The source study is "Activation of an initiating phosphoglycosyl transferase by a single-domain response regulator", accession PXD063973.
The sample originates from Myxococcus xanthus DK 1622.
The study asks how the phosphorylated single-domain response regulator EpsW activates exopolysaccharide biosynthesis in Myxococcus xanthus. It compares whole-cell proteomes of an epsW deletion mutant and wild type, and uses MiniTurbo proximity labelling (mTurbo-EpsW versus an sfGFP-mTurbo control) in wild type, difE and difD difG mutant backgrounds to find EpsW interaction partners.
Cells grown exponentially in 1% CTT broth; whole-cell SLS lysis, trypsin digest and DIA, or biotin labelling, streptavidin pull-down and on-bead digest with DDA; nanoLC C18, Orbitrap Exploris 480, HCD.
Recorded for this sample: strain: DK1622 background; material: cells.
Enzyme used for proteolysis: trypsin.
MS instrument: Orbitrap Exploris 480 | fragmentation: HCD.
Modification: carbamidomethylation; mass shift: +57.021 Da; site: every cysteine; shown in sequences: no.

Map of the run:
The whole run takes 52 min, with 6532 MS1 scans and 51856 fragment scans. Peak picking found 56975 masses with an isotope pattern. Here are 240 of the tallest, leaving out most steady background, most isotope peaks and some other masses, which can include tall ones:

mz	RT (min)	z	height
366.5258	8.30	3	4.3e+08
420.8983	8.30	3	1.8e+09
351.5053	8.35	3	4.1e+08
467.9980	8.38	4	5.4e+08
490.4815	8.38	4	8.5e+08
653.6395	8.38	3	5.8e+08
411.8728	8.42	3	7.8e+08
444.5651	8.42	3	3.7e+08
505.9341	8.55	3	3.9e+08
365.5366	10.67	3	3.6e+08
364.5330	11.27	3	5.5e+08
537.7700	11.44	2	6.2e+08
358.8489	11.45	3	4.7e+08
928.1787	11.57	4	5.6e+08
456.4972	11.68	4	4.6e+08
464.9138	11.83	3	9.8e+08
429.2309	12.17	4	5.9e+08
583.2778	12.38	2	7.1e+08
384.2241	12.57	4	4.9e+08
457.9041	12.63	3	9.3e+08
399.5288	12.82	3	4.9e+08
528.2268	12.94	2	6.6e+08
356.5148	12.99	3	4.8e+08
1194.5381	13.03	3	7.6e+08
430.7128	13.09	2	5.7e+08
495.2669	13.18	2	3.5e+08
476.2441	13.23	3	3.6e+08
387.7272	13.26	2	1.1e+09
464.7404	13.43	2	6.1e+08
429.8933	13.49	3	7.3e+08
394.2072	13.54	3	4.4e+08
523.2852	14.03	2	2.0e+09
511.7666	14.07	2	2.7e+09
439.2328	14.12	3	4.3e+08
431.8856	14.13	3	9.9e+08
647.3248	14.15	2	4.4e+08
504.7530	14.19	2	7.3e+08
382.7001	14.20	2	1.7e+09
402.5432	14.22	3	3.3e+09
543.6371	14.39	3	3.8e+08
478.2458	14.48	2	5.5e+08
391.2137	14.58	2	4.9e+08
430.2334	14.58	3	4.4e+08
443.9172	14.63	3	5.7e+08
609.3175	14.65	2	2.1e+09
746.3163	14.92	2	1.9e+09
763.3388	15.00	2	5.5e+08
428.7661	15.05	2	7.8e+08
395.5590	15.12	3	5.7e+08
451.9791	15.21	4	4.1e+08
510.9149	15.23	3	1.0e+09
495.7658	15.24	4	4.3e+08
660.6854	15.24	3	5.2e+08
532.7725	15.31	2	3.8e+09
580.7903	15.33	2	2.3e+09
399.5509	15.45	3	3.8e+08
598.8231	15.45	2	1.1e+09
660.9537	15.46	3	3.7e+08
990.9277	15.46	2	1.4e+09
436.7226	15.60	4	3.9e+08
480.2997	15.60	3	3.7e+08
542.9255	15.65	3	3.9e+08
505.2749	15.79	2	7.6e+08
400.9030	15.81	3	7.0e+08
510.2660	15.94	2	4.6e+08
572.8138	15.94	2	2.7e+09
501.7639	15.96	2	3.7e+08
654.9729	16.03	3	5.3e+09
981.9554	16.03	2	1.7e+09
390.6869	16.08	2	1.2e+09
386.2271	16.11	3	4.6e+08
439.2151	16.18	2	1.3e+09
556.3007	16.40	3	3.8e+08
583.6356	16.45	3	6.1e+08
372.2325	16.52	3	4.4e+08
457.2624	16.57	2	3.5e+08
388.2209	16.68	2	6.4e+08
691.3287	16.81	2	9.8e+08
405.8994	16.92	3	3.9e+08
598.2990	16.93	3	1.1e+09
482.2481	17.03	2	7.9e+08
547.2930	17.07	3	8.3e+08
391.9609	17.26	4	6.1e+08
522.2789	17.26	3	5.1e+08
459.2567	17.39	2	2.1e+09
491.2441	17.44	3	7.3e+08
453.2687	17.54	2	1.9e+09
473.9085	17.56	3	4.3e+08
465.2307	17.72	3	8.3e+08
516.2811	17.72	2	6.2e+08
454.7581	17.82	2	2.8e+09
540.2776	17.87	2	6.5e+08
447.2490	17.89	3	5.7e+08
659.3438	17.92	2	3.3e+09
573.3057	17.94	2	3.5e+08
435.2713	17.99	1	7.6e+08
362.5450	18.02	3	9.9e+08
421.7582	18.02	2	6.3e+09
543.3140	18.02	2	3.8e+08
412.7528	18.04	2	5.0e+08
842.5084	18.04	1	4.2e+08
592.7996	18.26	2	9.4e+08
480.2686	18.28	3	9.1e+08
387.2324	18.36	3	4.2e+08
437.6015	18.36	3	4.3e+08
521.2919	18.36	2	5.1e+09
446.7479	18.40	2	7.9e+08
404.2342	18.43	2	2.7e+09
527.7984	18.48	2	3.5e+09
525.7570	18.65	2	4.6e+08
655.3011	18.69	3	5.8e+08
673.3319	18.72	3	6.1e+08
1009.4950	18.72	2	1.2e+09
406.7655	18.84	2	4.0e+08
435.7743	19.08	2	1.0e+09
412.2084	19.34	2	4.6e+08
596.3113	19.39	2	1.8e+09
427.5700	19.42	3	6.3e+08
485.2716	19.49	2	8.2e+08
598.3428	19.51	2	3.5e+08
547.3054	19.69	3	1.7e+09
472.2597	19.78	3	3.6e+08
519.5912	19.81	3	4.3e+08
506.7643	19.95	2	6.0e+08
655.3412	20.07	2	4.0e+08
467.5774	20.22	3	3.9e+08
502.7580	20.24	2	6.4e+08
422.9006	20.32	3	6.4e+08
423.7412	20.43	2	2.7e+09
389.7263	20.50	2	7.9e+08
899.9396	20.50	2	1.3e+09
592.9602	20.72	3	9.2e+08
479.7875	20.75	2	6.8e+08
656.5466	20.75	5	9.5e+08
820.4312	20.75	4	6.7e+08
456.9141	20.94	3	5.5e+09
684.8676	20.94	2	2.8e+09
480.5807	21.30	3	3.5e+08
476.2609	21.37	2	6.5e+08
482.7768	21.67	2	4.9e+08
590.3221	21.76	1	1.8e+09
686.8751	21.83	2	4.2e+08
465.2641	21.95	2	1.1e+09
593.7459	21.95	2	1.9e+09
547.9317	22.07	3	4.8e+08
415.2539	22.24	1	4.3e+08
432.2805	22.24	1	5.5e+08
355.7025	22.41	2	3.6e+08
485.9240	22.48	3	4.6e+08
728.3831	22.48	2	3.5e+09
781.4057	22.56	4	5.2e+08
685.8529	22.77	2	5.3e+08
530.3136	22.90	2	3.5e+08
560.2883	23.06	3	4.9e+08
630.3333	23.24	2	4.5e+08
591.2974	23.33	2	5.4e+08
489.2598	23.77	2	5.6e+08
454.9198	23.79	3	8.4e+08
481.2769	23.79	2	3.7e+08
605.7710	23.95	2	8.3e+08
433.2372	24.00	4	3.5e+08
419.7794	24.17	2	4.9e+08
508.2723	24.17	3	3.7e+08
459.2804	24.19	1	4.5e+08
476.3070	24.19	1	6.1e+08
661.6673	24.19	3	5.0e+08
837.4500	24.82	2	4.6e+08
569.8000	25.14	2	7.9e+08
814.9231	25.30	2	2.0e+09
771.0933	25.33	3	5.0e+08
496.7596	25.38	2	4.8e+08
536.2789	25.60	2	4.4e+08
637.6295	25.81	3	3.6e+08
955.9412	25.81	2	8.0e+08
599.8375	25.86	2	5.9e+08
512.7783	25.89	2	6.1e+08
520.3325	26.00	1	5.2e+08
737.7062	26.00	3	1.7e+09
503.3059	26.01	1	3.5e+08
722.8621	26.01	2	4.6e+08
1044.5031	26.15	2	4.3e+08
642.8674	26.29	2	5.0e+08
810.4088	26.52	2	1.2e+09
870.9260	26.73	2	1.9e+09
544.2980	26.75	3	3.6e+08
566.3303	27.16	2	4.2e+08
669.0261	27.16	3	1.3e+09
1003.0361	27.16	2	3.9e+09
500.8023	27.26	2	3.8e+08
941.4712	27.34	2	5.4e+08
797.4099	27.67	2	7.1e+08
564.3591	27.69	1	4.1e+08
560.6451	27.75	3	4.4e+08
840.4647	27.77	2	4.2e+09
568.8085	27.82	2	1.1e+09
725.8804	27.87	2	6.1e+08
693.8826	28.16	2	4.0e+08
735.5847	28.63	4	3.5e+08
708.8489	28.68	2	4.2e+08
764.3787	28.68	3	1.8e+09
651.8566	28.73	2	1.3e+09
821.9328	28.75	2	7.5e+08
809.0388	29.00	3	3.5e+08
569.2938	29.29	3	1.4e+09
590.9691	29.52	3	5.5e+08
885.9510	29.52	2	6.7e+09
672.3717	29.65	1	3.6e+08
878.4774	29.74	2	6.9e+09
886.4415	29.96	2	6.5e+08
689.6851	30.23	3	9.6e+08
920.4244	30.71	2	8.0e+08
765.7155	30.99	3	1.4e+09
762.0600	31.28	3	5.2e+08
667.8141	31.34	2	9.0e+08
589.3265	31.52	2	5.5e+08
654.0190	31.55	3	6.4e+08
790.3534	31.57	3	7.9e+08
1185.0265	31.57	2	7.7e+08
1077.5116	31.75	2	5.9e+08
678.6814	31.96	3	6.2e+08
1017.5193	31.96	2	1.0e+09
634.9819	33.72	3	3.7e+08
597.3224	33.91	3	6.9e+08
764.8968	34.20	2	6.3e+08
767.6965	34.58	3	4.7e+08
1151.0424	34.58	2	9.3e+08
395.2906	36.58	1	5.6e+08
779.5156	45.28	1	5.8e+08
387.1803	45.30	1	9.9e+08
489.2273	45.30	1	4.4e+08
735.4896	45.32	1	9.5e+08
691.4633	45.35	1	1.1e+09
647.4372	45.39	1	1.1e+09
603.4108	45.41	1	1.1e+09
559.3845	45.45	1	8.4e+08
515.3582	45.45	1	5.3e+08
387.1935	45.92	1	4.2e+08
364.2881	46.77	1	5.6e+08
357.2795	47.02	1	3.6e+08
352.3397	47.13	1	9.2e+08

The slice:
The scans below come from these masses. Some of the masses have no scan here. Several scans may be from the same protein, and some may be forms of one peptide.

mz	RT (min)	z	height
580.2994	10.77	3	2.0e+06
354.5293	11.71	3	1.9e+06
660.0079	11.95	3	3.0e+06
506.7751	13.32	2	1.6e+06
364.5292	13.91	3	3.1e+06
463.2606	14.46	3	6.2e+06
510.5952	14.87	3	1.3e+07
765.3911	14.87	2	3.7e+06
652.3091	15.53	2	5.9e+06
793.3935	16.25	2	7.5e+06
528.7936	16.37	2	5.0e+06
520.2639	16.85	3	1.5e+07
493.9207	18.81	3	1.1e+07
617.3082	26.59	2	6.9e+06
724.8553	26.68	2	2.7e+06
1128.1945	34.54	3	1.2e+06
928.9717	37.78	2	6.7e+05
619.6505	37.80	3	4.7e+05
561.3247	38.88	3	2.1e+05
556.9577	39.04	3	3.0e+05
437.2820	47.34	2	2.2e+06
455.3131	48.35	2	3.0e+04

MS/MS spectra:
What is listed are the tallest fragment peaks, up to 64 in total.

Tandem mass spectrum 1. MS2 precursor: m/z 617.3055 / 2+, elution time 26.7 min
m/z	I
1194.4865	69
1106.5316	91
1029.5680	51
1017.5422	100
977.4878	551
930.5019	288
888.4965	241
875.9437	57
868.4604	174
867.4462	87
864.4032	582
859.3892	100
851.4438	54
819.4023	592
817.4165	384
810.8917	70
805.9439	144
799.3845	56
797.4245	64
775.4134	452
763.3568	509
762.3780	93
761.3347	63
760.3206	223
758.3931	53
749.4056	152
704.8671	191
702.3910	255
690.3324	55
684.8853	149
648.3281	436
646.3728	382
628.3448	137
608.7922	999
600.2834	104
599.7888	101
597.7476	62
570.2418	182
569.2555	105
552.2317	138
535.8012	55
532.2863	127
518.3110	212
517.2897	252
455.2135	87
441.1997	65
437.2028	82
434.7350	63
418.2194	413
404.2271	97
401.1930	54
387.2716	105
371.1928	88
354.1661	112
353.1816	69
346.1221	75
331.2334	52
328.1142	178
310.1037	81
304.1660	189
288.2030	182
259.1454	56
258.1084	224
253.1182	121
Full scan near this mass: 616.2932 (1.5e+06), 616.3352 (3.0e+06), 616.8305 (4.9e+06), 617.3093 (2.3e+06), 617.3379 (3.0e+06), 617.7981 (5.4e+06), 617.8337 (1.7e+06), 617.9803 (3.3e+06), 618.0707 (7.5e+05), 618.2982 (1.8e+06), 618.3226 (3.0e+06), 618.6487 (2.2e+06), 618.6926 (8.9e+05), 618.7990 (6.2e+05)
Candidate: ESELEQMVLR, probable, 90%
Protein: Lipoprotein (MXAN_2525, Q1D9C9)
Fragment ions:
y2 288.2030
b3-H2O 328.1142
b3 346.1221
internal LEQ-H2O 353.1816
internal LEQ 371.1928
y3 387.2716
b4-H2O 441.1997
y4 518.3110
b5-H2O 570.2418
prec-NH3²⁺ 608.7922
y5 646.3728
y6-NH3 758.3931
y6 775.4134
y7 888.4965
y8 1017.5422
Further peaks fit a co-eluting peptide: GFVLDGLQGATR, 2+, precursor 617.33. Ions: b3 304.1660, y4 404.2271, y5 532.2863, y7 702.3910, y8 817.4165, y9 930.5019, y10 1029.5680

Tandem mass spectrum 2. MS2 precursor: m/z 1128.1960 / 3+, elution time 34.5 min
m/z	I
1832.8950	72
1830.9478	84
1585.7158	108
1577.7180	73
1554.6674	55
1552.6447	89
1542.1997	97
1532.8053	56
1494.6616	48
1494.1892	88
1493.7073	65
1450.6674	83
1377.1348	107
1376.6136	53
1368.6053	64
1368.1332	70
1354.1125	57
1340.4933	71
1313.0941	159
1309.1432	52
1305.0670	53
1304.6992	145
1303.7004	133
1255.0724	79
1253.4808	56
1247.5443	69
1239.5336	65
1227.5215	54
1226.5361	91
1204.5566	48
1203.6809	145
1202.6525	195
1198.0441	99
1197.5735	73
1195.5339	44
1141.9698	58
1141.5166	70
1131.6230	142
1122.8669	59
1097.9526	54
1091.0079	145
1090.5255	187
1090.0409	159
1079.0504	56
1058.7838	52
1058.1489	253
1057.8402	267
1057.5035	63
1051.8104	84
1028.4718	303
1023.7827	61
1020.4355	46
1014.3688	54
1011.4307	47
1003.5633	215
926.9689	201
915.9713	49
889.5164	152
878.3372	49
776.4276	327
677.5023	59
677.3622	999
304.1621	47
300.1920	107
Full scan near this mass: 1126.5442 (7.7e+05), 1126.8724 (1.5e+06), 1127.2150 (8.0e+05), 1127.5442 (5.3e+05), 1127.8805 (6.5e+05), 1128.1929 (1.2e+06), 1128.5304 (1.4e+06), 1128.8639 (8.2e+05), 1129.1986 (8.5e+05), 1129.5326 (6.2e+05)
Candidate: LVSPSFQDDGGTPNDPSDDLTAQNLVPYLER with a sodium ion in place of a proton (+21.982 Da); the site is not settled, probable, 90%
Protein: Lipoprotein (MXAN_2525, Q1D9C9)
Fragment ions:
b3 300.1920
y2 304.1621
y5 677.3622
y6 776.4276
y7 889.5164
y16²⁺ 915.9713
y8 1003.5633
b10-H2O 1028.4718
y9 1131.6230
y22²⁺ 1197.5735
y10 1202.6525
b12 1204.5566
y23²⁺ 1255.0724
y11 1303.7004
y11 iso1 1304.6992
y25²⁺ 1376.6136
y28²⁺ 1542.1997
b15 1552.6447
y29²⁺ 1585.7158
y16 1830.9478

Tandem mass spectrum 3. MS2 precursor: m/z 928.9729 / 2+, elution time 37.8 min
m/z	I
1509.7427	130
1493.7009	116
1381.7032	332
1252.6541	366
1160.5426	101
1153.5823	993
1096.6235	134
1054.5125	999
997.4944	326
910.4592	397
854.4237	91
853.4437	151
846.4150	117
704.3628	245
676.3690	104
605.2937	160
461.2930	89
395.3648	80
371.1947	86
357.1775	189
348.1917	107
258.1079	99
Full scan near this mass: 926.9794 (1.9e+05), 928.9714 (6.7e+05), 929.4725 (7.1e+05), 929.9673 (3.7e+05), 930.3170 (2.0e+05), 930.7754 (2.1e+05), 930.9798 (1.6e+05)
Candidate: YAIQEVVGSGPMGFVFR, secure, 99%
Protein: Protein kinase domain protein (MXAN_2077, Q1DAL7)
Fragment ions:
internal QE 258.1079
b3 348.1917
internal QEV 357.1775
internal IQE 371.1947
b5 605.2937
a6 676.3690
b6 704.3628
y7 853.4437
y8 910.4592
y9 997.4944
y10 1054.5125
y11 1153.5823
y12 1252.6541
y13 1381.7032
y14 1509.7427

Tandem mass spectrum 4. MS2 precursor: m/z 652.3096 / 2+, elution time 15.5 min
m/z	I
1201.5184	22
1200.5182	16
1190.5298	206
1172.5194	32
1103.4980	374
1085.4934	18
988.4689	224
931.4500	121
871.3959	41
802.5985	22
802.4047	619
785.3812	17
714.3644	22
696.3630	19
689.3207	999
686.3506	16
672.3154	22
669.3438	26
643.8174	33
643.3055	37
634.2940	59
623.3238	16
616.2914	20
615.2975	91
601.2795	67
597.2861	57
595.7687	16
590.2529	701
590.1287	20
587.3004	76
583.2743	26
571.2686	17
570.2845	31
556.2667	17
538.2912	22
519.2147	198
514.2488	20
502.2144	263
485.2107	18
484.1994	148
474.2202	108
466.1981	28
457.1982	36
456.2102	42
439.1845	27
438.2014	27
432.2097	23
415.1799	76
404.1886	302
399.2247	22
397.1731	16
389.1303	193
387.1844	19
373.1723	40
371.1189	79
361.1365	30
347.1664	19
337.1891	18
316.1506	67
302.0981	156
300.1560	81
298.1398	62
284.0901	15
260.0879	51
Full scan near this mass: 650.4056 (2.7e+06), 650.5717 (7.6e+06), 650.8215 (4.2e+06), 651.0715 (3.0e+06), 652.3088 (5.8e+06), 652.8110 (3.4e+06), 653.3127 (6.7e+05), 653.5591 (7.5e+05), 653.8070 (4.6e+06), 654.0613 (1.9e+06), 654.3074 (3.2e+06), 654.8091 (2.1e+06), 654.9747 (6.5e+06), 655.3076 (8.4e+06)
Candidate: LSDGEIVADGDGR, secure, 99%
Protein: ABC transporter, ATP-binding protein (MXAN_4174, Q1D4S4)
Fragment ions:
internal SDG 260.0879
internal DGE-H2O 284.0901
b3-H2O 298.1398
internal GEI 300.1560
internal DGE 302.0981
b3 316.1506
y3 347.1664
b4 373.1723
internal SDGE 389.1303
internal GEIV 399.2247
y4 404.1886
internal DGEI 415.1799
a5 474.2202
b5-H2O 484.1994
b5 502.2144
y5 519.2147
a6 587.3004
y6 590.2529
y12²⁺ 595.7687
b6-H2O 597.2861
b6 615.2975
prec-H2O²⁺ 643.3055
y7 689.3207
b7-H2O 696.3630
b7 714.3644
y8-NH3 785.3812
y8 802.4047
y9 931.4500
y10 988.4689
y11-H2O 1085.4934
y11 1103.4980
y12-H2O 1172.5194
y12 1190.5298

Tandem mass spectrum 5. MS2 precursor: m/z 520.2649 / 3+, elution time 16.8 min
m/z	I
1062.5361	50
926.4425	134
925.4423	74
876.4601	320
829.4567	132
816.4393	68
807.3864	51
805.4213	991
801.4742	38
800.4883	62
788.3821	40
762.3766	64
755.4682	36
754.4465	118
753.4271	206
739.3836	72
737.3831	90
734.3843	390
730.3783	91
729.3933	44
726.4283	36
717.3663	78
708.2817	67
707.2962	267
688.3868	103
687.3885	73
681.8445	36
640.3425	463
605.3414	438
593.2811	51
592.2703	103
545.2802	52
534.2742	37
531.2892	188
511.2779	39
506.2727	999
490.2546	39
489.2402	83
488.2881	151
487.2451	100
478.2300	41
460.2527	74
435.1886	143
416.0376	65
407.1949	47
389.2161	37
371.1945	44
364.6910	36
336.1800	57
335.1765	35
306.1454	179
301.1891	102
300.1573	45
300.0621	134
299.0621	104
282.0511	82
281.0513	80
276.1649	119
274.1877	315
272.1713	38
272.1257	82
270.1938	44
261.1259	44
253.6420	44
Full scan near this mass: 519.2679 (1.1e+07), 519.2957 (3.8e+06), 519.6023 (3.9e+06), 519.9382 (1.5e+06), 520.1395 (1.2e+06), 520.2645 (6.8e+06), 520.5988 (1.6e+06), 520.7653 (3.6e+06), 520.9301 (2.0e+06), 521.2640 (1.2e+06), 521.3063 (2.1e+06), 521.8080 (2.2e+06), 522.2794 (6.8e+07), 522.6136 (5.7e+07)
Candidate: RIPGTDIVDNSDTR, probable, 90%
Protein: Lipoprotein (MXAN_2525, Q1D9C9)
Fragment ions:
b2 270.1938
y2 276.1649
y4 478.2300
y5 592.2703
b6 640.3425
y6 707.2962
b7 753.4271

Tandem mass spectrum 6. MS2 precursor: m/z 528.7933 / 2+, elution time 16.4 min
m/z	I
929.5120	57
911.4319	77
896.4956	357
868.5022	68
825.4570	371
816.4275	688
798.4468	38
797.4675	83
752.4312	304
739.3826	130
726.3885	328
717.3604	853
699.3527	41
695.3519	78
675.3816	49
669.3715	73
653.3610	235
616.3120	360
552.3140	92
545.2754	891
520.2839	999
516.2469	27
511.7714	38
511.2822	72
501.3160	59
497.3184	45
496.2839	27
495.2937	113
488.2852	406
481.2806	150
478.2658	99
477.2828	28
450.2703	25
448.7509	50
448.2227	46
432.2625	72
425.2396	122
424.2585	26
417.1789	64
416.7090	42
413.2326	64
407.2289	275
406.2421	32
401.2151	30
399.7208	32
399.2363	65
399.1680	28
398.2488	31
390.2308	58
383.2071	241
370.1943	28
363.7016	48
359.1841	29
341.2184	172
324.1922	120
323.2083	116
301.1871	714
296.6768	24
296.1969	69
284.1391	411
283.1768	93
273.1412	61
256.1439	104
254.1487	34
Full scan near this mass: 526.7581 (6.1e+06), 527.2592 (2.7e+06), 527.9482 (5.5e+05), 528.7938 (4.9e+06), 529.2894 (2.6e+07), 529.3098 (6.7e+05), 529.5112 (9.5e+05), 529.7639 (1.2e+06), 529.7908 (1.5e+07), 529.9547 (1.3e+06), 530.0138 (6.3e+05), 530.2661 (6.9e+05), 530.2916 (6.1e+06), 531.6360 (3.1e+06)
Candidate: RIQVGDGVAAA, probable, 95%
Protein: Lipoprotein (MXAN_2525, Q1D9C9)
Fragment ions:
internal IQV 341.2184
b7²⁺ 363.7016
b3 398.2488
b8²⁺ 413.2326
b9²⁺ 448.7509
b4 497.3184
prec-NH3²⁺ 520.2839
b6 669.3715
b7 726.3885
a8 797.4675
b8 825.4570
a9 868.5022
b9 896.4956

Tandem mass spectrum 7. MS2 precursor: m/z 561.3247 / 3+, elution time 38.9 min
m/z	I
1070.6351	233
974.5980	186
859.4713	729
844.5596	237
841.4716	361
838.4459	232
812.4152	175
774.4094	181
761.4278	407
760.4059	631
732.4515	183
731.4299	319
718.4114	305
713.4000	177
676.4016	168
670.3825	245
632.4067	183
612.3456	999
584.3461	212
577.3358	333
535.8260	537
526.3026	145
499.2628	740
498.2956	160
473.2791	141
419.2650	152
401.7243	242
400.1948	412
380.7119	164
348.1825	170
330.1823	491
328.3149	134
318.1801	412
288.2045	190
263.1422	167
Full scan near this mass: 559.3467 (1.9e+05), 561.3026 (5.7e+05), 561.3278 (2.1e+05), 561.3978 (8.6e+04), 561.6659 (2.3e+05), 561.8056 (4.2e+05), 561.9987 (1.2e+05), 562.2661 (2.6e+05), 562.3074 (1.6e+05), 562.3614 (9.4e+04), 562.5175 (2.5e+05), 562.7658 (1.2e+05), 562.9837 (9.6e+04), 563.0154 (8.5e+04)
Candidate: unidentified

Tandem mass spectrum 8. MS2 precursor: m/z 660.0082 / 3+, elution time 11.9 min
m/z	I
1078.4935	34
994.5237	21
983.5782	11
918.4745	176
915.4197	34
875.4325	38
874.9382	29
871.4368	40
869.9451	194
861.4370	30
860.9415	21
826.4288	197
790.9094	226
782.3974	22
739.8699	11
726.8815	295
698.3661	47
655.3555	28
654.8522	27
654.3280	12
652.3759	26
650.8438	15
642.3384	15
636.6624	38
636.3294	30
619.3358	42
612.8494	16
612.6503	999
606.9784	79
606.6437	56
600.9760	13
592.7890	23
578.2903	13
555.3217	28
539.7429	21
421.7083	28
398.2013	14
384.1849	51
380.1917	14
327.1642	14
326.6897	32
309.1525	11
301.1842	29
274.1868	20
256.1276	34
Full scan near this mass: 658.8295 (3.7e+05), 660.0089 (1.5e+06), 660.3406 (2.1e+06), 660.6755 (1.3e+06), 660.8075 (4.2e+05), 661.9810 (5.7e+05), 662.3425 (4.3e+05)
Candidate: AAPSAQGSASRPASSPPVPSR, secure, 99%
Protein: Protein kinase domain protein (MXAN_2077, Q1DAL7)
Fragment ions:
internal APS 256.1276
b4-H2O 309.1525
y6²⁺ 326.6897
b4 327.1642
b5-H2O 380.1917
internal PSAQ 384.1849
b5 398.2013
y5 555.3217
y19³⁺ 612.6503
y12²⁺ 619.3358
y20³⁺ 636.3294
y20³⁺ iso1 636.6624
y6 652.3759
prec-NH3³⁺ 654.3280
y13²⁺ 654.8522
y13²⁺ iso1 655.3555
y14²⁺ 698.3661
y15²⁺ 726.8815
y16-NH3²⁺ 782.3974
y16²⁺ 790.9094
y8 826.4288
y18-H2O²⁺ 860.9415
y18-NH3²⁺ 861.4370
y18²⁺ 869.9451
y19²⁺ 918.4745
y10 994.5237

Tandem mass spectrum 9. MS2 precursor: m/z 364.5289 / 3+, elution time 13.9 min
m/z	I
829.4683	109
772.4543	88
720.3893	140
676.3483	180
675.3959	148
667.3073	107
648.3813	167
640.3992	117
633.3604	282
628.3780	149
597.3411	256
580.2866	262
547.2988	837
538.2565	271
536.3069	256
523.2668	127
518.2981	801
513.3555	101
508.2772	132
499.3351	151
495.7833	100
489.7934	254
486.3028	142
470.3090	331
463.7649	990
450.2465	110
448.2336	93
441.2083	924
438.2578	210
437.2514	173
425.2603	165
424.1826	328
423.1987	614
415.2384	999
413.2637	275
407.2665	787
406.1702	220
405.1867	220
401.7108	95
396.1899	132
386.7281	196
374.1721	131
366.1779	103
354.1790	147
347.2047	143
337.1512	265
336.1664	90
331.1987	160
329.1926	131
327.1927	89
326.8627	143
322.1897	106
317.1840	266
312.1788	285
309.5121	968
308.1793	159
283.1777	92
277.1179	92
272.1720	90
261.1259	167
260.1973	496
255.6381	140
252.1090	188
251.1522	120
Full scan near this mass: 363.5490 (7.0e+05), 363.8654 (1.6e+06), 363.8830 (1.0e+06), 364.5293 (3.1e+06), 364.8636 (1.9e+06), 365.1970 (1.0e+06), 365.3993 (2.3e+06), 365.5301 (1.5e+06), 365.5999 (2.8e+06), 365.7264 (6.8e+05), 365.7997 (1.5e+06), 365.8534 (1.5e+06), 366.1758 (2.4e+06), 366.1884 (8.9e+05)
Candidate: ENKSPEFLK, secure, 99%
Protein: Glutathione S-transferase domain protein (MXAN_0548, Q1DEV6)
Fragment ions:
y2 260.1973
y5-H2O²⁺ 308.1793
y5²⁺ 317.1840
b3-H2O 354.1790
internal PEF 374.1721
y3 407.2665
b4-H2O 441.2083
y4-H2O 518.2981
y4 536.3069
b5-H2O 538.2565
y5 633.3604
b6-H2O 667.3073
y6 720.3893

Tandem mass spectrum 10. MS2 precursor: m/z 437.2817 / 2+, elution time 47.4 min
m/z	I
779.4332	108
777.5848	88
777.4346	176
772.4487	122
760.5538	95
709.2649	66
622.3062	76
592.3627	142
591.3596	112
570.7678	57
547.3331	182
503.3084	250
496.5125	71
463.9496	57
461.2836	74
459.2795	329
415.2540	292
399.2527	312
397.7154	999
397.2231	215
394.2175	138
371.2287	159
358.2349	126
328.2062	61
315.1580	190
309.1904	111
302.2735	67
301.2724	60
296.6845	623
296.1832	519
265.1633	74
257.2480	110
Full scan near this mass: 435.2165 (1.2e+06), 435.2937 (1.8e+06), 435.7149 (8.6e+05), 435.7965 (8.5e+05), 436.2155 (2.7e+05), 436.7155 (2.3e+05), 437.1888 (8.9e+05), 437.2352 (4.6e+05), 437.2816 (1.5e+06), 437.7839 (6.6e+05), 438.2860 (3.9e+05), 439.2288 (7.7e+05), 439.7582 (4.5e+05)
Candidate: no confident match

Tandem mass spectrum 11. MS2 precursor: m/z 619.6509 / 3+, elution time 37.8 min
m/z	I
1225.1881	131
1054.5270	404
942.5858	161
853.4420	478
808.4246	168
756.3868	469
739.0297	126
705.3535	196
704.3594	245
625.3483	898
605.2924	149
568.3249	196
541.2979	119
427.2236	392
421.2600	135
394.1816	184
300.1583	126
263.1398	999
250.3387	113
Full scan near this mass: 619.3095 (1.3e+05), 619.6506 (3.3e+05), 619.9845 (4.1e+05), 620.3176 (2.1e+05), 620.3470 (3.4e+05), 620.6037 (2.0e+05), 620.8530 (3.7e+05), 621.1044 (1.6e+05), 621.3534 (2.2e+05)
Same neutral mass as scan 3, in a different charge state and at about the same time. Shared peaks include that scan's b5, b6, y7 and y10.
Candidate: YAIQEVVGSGPMGFVFR, secure, 99%
Protein: Protein kinase domain protein (MXAN_2077, Q1DAL7)
Fragment ions:
y3 421.2600
y7²⁺ 427.2236
y4 568.3249
b5 605.2924
y5 625.3483
b6 704.3594
y6 756.3868
y7 853.4420
y10 1054.5270

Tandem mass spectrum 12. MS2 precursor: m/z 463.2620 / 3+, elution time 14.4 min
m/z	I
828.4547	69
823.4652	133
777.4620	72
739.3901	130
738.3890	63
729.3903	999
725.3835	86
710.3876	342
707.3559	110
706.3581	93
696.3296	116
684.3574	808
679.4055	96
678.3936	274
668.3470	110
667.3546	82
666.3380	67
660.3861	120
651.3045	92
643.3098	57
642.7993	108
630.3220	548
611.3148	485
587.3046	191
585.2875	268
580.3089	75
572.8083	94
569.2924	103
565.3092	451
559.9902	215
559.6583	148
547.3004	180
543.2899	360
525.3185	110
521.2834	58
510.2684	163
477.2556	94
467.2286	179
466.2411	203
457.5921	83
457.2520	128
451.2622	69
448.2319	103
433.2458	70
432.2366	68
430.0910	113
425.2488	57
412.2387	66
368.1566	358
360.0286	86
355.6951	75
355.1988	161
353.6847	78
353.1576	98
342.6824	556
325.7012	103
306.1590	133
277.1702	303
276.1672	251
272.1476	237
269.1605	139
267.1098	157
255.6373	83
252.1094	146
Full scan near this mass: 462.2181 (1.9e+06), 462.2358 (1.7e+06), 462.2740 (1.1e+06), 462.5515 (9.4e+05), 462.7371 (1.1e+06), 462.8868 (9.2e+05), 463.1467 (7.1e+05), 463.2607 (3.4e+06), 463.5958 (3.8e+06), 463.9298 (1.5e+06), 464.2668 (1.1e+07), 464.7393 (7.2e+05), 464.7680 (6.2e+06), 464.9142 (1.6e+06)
Candidate: GGHTLVLVTHEPK, secure, 99%
Protein: ABC transporter, ATP-binding protein (MXAN_4174, Q1D4S4)
Fragment ions:
b3 252.1094
y4²⁺ 255.6373
y5²⁺ 306.1590
b4 353.1576
y3-H2O 355.1988
y6²⁺ 355.6951
internal THE 368.1566
y7²⁺ 412.2387
y11³⁺ 425.2488
b5-H2O 448.2319
b5 466.2411
internal VTHE 467.2286
y4 510.2684
b6-H2O 547.3004
b6 565.3092
b11²⁺ 572.8083
y5 611.3148
b7-H2O 660.3861
b7 678.3936
y6 710.3876
b8 777.4620
y7 823.4652

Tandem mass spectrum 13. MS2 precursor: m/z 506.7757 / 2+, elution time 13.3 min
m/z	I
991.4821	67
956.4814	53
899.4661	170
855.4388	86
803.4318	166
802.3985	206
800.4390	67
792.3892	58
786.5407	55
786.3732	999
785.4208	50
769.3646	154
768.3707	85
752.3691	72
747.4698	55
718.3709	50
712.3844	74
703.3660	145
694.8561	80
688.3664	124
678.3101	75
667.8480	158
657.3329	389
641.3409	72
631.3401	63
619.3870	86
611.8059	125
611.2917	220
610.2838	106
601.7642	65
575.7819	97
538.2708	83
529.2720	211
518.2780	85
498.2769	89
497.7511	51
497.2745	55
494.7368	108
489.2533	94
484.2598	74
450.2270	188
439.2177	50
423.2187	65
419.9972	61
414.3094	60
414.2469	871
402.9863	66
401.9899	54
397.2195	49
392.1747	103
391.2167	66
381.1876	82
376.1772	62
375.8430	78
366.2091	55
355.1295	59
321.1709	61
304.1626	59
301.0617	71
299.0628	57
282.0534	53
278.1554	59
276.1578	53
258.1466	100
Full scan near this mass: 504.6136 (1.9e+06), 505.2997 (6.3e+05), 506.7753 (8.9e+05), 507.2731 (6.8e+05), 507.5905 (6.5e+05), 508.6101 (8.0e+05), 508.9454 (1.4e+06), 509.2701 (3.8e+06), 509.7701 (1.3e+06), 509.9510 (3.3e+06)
Candidate: LLEQDPAAR, secure, 99%
Protein: Serine/threonine protein kinase (MXAN_3955, Q1D5D8)
Fragment ions:
y4-NH3 397.2195
y4 414.2469
y8²⁺ 450.2270
y5 529.2720
y6 657.3329
y7-H2O 768.3707
y7 786.3732
y8 899.4661

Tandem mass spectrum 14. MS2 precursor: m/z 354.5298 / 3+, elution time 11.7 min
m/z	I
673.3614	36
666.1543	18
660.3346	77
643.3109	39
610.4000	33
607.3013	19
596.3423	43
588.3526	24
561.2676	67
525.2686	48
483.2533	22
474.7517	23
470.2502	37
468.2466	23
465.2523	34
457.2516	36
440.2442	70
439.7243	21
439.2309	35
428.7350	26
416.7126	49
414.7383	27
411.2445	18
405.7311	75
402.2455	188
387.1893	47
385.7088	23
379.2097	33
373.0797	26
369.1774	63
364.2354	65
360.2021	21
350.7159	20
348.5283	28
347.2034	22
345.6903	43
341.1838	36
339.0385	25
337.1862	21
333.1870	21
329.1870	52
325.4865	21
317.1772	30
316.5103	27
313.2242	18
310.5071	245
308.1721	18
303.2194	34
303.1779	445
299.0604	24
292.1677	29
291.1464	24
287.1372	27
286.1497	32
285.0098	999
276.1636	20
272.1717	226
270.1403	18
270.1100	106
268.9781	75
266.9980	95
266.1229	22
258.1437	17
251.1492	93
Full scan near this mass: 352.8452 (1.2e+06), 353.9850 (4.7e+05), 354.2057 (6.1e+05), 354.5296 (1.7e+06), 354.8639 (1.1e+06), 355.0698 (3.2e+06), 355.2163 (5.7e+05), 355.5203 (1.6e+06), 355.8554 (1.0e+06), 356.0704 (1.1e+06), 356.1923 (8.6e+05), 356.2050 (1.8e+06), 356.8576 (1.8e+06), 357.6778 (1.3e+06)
Candidate: YKPGDVVAGR, probable, 95%
Protein: Protein kinase domain protein (MXAN_2077, Q1DAL7)
Fragment ions:
internal PGD 270.1100
y3-NH3 286.1497
b2 292.1677
y3 303.1779
y7²⁺ 337.1862
prec-H2O³⁺ 348.5283
internal PGDV 369.1774
y8²⁺ 385.7088
y4 402.2455
internal PGDVV 468.2466
b5 561.2676
b6-NH3 643.3109
b6 660.3346
y7 673.3614

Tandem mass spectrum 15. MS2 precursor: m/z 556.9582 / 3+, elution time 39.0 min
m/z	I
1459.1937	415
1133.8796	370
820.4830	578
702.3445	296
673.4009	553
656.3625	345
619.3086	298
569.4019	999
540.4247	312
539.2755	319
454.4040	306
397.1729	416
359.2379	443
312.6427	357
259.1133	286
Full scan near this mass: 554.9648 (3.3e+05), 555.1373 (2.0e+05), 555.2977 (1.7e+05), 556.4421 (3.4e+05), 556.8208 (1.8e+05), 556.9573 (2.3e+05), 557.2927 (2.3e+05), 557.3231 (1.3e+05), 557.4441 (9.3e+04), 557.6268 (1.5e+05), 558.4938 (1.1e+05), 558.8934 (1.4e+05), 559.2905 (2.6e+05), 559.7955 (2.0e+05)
Candidate: TAGEFLTEFSNILAR, probable, 90%
Protein: Protein kinase domain protein (MXAN_2077, Q1DAL7)
Fragment ions:
y3 359.2379
b6 619.3086
y6-NH3 656.3625
y6 673.4009
b7-H2O 702.3445
y7 820.4830

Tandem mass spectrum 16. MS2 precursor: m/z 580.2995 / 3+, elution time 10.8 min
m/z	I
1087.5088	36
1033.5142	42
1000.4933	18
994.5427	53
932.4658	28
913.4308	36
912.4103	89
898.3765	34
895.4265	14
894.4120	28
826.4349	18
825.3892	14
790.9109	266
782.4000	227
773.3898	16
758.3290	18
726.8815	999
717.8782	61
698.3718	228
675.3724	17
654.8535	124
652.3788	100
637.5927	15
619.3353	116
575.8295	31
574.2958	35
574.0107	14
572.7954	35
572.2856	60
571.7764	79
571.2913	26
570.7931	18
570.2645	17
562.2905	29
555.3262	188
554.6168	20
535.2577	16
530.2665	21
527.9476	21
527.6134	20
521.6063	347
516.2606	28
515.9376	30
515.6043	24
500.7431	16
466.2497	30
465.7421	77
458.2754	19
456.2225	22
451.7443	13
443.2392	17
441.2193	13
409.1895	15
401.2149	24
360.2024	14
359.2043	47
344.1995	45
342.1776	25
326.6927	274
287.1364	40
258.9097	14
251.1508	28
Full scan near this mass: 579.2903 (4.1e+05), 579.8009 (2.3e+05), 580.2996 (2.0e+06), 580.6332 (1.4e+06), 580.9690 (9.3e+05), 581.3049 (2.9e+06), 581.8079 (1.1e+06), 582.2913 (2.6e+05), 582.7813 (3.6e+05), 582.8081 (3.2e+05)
Against scan 8, this peptide measures about 239.13 Da lighter. Shared peaks include that scan's y6²⁺, y8, y10, y12²⁺, y13²⁺, y14²⁺, y15²⁺ and y16²⁺.
Candidate: SAQGSASRPASSPPVPSR, secure, 99%
Protein: Protein kinase domain protein (MXAN_2077, Q1DAL7)
Fragment ions:
b3 287.1364
y6²⁺ 326.6927
y3-NH3 342.1776
y3 359.2043
y4 458.2754
b11²⁺ 500.7431
y16³⁺ 527.6134
y16³⁺ iso1 527.9476
b12-H2O²⁺ 535.2577
y5 555.3262
prec-H2O³⁺ 574.2958
y11²⁺ 575.8295
y12²⁺ 619.3353
y6 652.3788
y13²⁺ 654.8535
y14²⁺ 698.3718
y15-H2O²⁺ 717.8782
y15²⁺ 726.8815
y16-NH3²⁺ 782.4000
y16²⁺ 790.9109
b9-NH3 825.3892
y8 826.4349
b10-H2O 895.4265
y10 994.5427
b11 1000.4933
b12 1087.5088

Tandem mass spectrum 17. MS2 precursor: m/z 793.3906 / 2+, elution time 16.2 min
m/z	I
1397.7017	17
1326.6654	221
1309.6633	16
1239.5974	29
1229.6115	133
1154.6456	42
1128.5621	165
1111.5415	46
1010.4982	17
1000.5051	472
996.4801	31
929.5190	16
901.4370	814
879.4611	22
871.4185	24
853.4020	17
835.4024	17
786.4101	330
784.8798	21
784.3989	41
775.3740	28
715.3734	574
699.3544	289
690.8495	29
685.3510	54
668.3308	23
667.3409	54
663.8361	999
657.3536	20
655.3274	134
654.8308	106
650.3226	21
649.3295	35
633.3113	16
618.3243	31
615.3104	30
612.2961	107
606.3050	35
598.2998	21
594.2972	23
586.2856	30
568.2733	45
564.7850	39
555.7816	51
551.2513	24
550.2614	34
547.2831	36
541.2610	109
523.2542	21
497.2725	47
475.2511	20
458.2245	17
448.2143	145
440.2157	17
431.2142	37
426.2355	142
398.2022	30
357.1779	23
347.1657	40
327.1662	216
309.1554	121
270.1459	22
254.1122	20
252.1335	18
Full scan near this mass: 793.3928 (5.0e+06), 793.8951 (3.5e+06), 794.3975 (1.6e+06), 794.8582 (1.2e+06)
Candidate: STAPTQVDAPAVTDGR, secure, 99%
Protein: Protein kinase domain protein (MXAN_2077, Q1DAL7)
Fragment ions:
internal TAP-H2O 252.1335
internal TAP 270.1459
internal PTQ-H2O 309.1554
internal PTQ 327.1662
y3 347.1657
b4 357.1779
internal APTQ 398.2022
internal PTQV 426.2355
b5-H2O 440.2157
y4 448.2143
b5 458.2245
internal PTQVD 541.2610
y5 547.2831
y11-H2O²⁺ 555.7816
y11²⁺ 564.7850
b6-H2O 568.2733
b6 586.2856
y12-H2O²⁺ 606.3050
internal PTQVDA 612.2961
y12²⁺ 615.3104
y6 618.3243
y13-H2O²⁺ 654.8308
y13-NH3²⁺ 655.3274
a7 657.3536
y13²⁺ 663.8361
b7-H2O 667.3409
b7-NH3 668.3308
b7 685.3510
y14²⁺ 699.3544
y7 715.3734
prec-NH3²⁺ 784.8798
y8 786.4101
b9-H2O 853.4020
b9 871.4185
y9 901.4370
y10 1000.5051
y11-NH3 1111.5415
y11 1128.5621
y12 1229.6115
y13 1326.6654
y14 1397.7017

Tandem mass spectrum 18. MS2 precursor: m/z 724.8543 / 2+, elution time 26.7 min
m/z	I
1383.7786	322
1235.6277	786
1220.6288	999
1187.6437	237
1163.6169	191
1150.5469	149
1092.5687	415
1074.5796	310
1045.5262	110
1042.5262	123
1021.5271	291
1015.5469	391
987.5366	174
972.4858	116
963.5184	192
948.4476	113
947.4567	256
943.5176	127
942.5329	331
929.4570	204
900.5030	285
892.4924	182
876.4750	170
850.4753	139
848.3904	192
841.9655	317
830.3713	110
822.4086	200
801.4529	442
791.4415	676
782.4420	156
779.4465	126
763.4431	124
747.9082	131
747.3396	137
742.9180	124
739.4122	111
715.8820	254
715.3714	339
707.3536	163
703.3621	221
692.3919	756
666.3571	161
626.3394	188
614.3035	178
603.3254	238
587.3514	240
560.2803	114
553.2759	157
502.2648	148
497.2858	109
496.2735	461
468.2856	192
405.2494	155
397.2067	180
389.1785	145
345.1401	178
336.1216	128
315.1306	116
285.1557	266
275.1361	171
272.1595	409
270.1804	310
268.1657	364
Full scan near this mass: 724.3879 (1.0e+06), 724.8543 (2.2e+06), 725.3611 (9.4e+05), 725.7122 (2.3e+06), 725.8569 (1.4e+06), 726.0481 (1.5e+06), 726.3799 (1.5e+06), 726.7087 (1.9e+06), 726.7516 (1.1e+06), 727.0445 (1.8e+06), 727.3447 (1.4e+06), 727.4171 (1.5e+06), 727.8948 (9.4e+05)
Candidate: TVAMGTATDVLNAGGA, probable, 90%
Protein: ABC transporter, ATP-binding protein (MXAN_4174, Q1D4S4)
Fragment ions:
b3 272.1595
y4 275.1361
y5 389.1785
y6 502.2648
b7-H2O 614.3035
b9-H2O 830.3713
b9 848.3904
b10-H2O 929.4570
b10 947.4567
b11-H2O 1042.5262
Further peaks fit a co-eluting peptide: FTDGATPTPVISHAILTYNR, 3+, precursor 725.38. Ions: y4 553.2759, y5 666.3571, y6 779.4465, y8 987.5366, y9 1074.5796, y12 1383.7786

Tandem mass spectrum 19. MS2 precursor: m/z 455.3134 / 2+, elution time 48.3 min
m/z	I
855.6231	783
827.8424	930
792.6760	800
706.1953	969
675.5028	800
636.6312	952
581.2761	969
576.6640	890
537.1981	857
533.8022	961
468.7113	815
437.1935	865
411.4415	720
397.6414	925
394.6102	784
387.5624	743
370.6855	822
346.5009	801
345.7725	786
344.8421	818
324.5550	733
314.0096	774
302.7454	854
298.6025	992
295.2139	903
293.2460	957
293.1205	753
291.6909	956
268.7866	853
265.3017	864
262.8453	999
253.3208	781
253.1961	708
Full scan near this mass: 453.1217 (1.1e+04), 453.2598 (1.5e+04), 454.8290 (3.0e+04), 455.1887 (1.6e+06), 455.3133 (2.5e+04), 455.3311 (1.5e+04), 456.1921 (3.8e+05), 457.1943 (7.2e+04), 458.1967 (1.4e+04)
Candidate: unassigned

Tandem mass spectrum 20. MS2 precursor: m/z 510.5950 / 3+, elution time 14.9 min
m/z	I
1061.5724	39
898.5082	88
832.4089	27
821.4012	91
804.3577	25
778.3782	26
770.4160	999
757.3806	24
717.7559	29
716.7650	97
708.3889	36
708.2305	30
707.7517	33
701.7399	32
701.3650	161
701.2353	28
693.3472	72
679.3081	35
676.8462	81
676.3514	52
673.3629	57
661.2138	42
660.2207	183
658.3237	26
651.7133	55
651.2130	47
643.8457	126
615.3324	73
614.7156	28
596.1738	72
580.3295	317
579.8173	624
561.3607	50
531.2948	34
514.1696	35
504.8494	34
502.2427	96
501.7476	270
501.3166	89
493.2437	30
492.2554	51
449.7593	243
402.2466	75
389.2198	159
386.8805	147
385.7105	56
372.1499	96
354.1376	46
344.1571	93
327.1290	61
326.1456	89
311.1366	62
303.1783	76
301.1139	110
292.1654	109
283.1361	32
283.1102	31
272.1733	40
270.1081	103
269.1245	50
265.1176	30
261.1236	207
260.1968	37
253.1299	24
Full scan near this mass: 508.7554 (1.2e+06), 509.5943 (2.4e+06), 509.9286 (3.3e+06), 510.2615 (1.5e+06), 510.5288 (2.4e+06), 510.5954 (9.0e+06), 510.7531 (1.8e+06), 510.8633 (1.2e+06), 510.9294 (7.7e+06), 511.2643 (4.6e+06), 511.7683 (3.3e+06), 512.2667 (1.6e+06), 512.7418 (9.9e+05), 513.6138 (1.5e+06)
Relative to scan 14, the neutral mass is about 468.20 Da heavier. The peaks in common include that scan's y3, y4, y7 and y8²⁺.
Candidate: GADGAPYKPGDVVAGR, secure, 99%
Protein: Protein kinase domain protein (MXAN_2077, Q1DAL7)
Fragment ions:
internal PY 261.1236
internal PGD 270.1081
internal YK 292.1654
b4 301.1139
y3 303.1783
a5 344.1571
b5-H2O 354.1376
b5 372.1499
y8²⁺ 385.7105
internal PYK 389.2198
y4 402.2466
y9²⁺ 449.7593
y5 501.3166
y10²⁺ 531.2948
y11²⁺ 579.8173
y12²⁺ 615.3324
y13²⁺ 643.8457
internal PYKPGD 658.3237
y7 673.3629
y14²⁺ 701.3650
y8 770.4160
y9 898.5082
y10 1061.5724

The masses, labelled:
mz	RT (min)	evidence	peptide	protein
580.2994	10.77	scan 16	SAQGSASRPASSPPVPSR	Protein kinase domain protein (Q1DAL7)
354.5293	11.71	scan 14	YKPGDVVAGR	Protein kinase domain protein (Q1DAL7)
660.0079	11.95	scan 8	AAPSAQGSASRPASSPPVPSR	Protein kinase domain protein (Q1DAL7)
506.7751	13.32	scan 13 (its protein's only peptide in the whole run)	LLEQDPAAR	Serine/threonine protein kinase (Q1D5D8) (rests on one peptide)
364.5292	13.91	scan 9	ENKSPEFLK	Glutathione S-transferase domain protein (Q1DEV6)
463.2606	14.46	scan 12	GGHTLVLVTHEPK	ABC transporter, ATP-binding protein (Q1D4S4)
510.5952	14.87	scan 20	GADGAPYKPGDVVAGR	Protein kinase domain protein (Q1DAL7)
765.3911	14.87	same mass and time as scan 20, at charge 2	GADGAPYKPGDVVAGR	Protein kinase domain protein (Q1DAL7)
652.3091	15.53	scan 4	LSDGEIVADGDGR	ABC transporter, ATP-binding protein (Q1D4S4)
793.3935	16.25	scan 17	STAPTQVDAPAVTDGR	Protein kinase domain protein (Q1DAL7)
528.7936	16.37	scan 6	RIQVGDGVAAA	Lipoprotein (Q1D9C9)
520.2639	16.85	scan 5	RIPGTDIVDNSDTR	Lipoprotein (Q1D9C9)
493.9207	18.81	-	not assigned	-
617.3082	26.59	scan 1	ESELEQMVLR	Lipoprotein (Q1D9C9)
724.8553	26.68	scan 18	TVAMGTATDVLNAGGA	ABC transporter, ATP-binding protein (Q1D4S4)
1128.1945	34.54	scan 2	LVSPSFQDDGGTPNDPSDDLTAQNLVPYLER with a sodium ion in place of a proton (+21.982 Da); the site is not settled	Lipoprotein (Q1D9C9)
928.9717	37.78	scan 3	YAIQEVVGSGPMGFVFR	Protein kinase domain protein (Q1DAL7)
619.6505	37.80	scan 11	YAIQEVVGSGPMGFVFR	Protein kinase domain protein (Q1DAL7)
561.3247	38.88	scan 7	not assigned	-
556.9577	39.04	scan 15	TAGEFLTEFSNILAR	Protein kinase domain protein (Q1DAL7)
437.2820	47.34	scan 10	not assigned	-
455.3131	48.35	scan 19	not assigned	-

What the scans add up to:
- Scans 1, 2, 5 and 6: 4 peptides of Lipoprotein (MXAN_2525, Q1D9C9). These scans cover residues 21-34, 58-88, 104-114 and 134-143 of its 155 residues.
- Scans 3, 8, 11, 14, 15, 16, 17 and 20: 7 peptides of Protein kinase domain protein (MXAN_2077, Q1DAL7). These scans cover residues 39-71, 292-306, 421-441 and 466-481 of its 842 residues.
- Scans 4, 12 and 18: 3 peptides of ABC transporter, ATP-binding protein (MXAN_4174, Q1D4S4). These scans cover residues 199-211 and 222-250 of its 250 residues.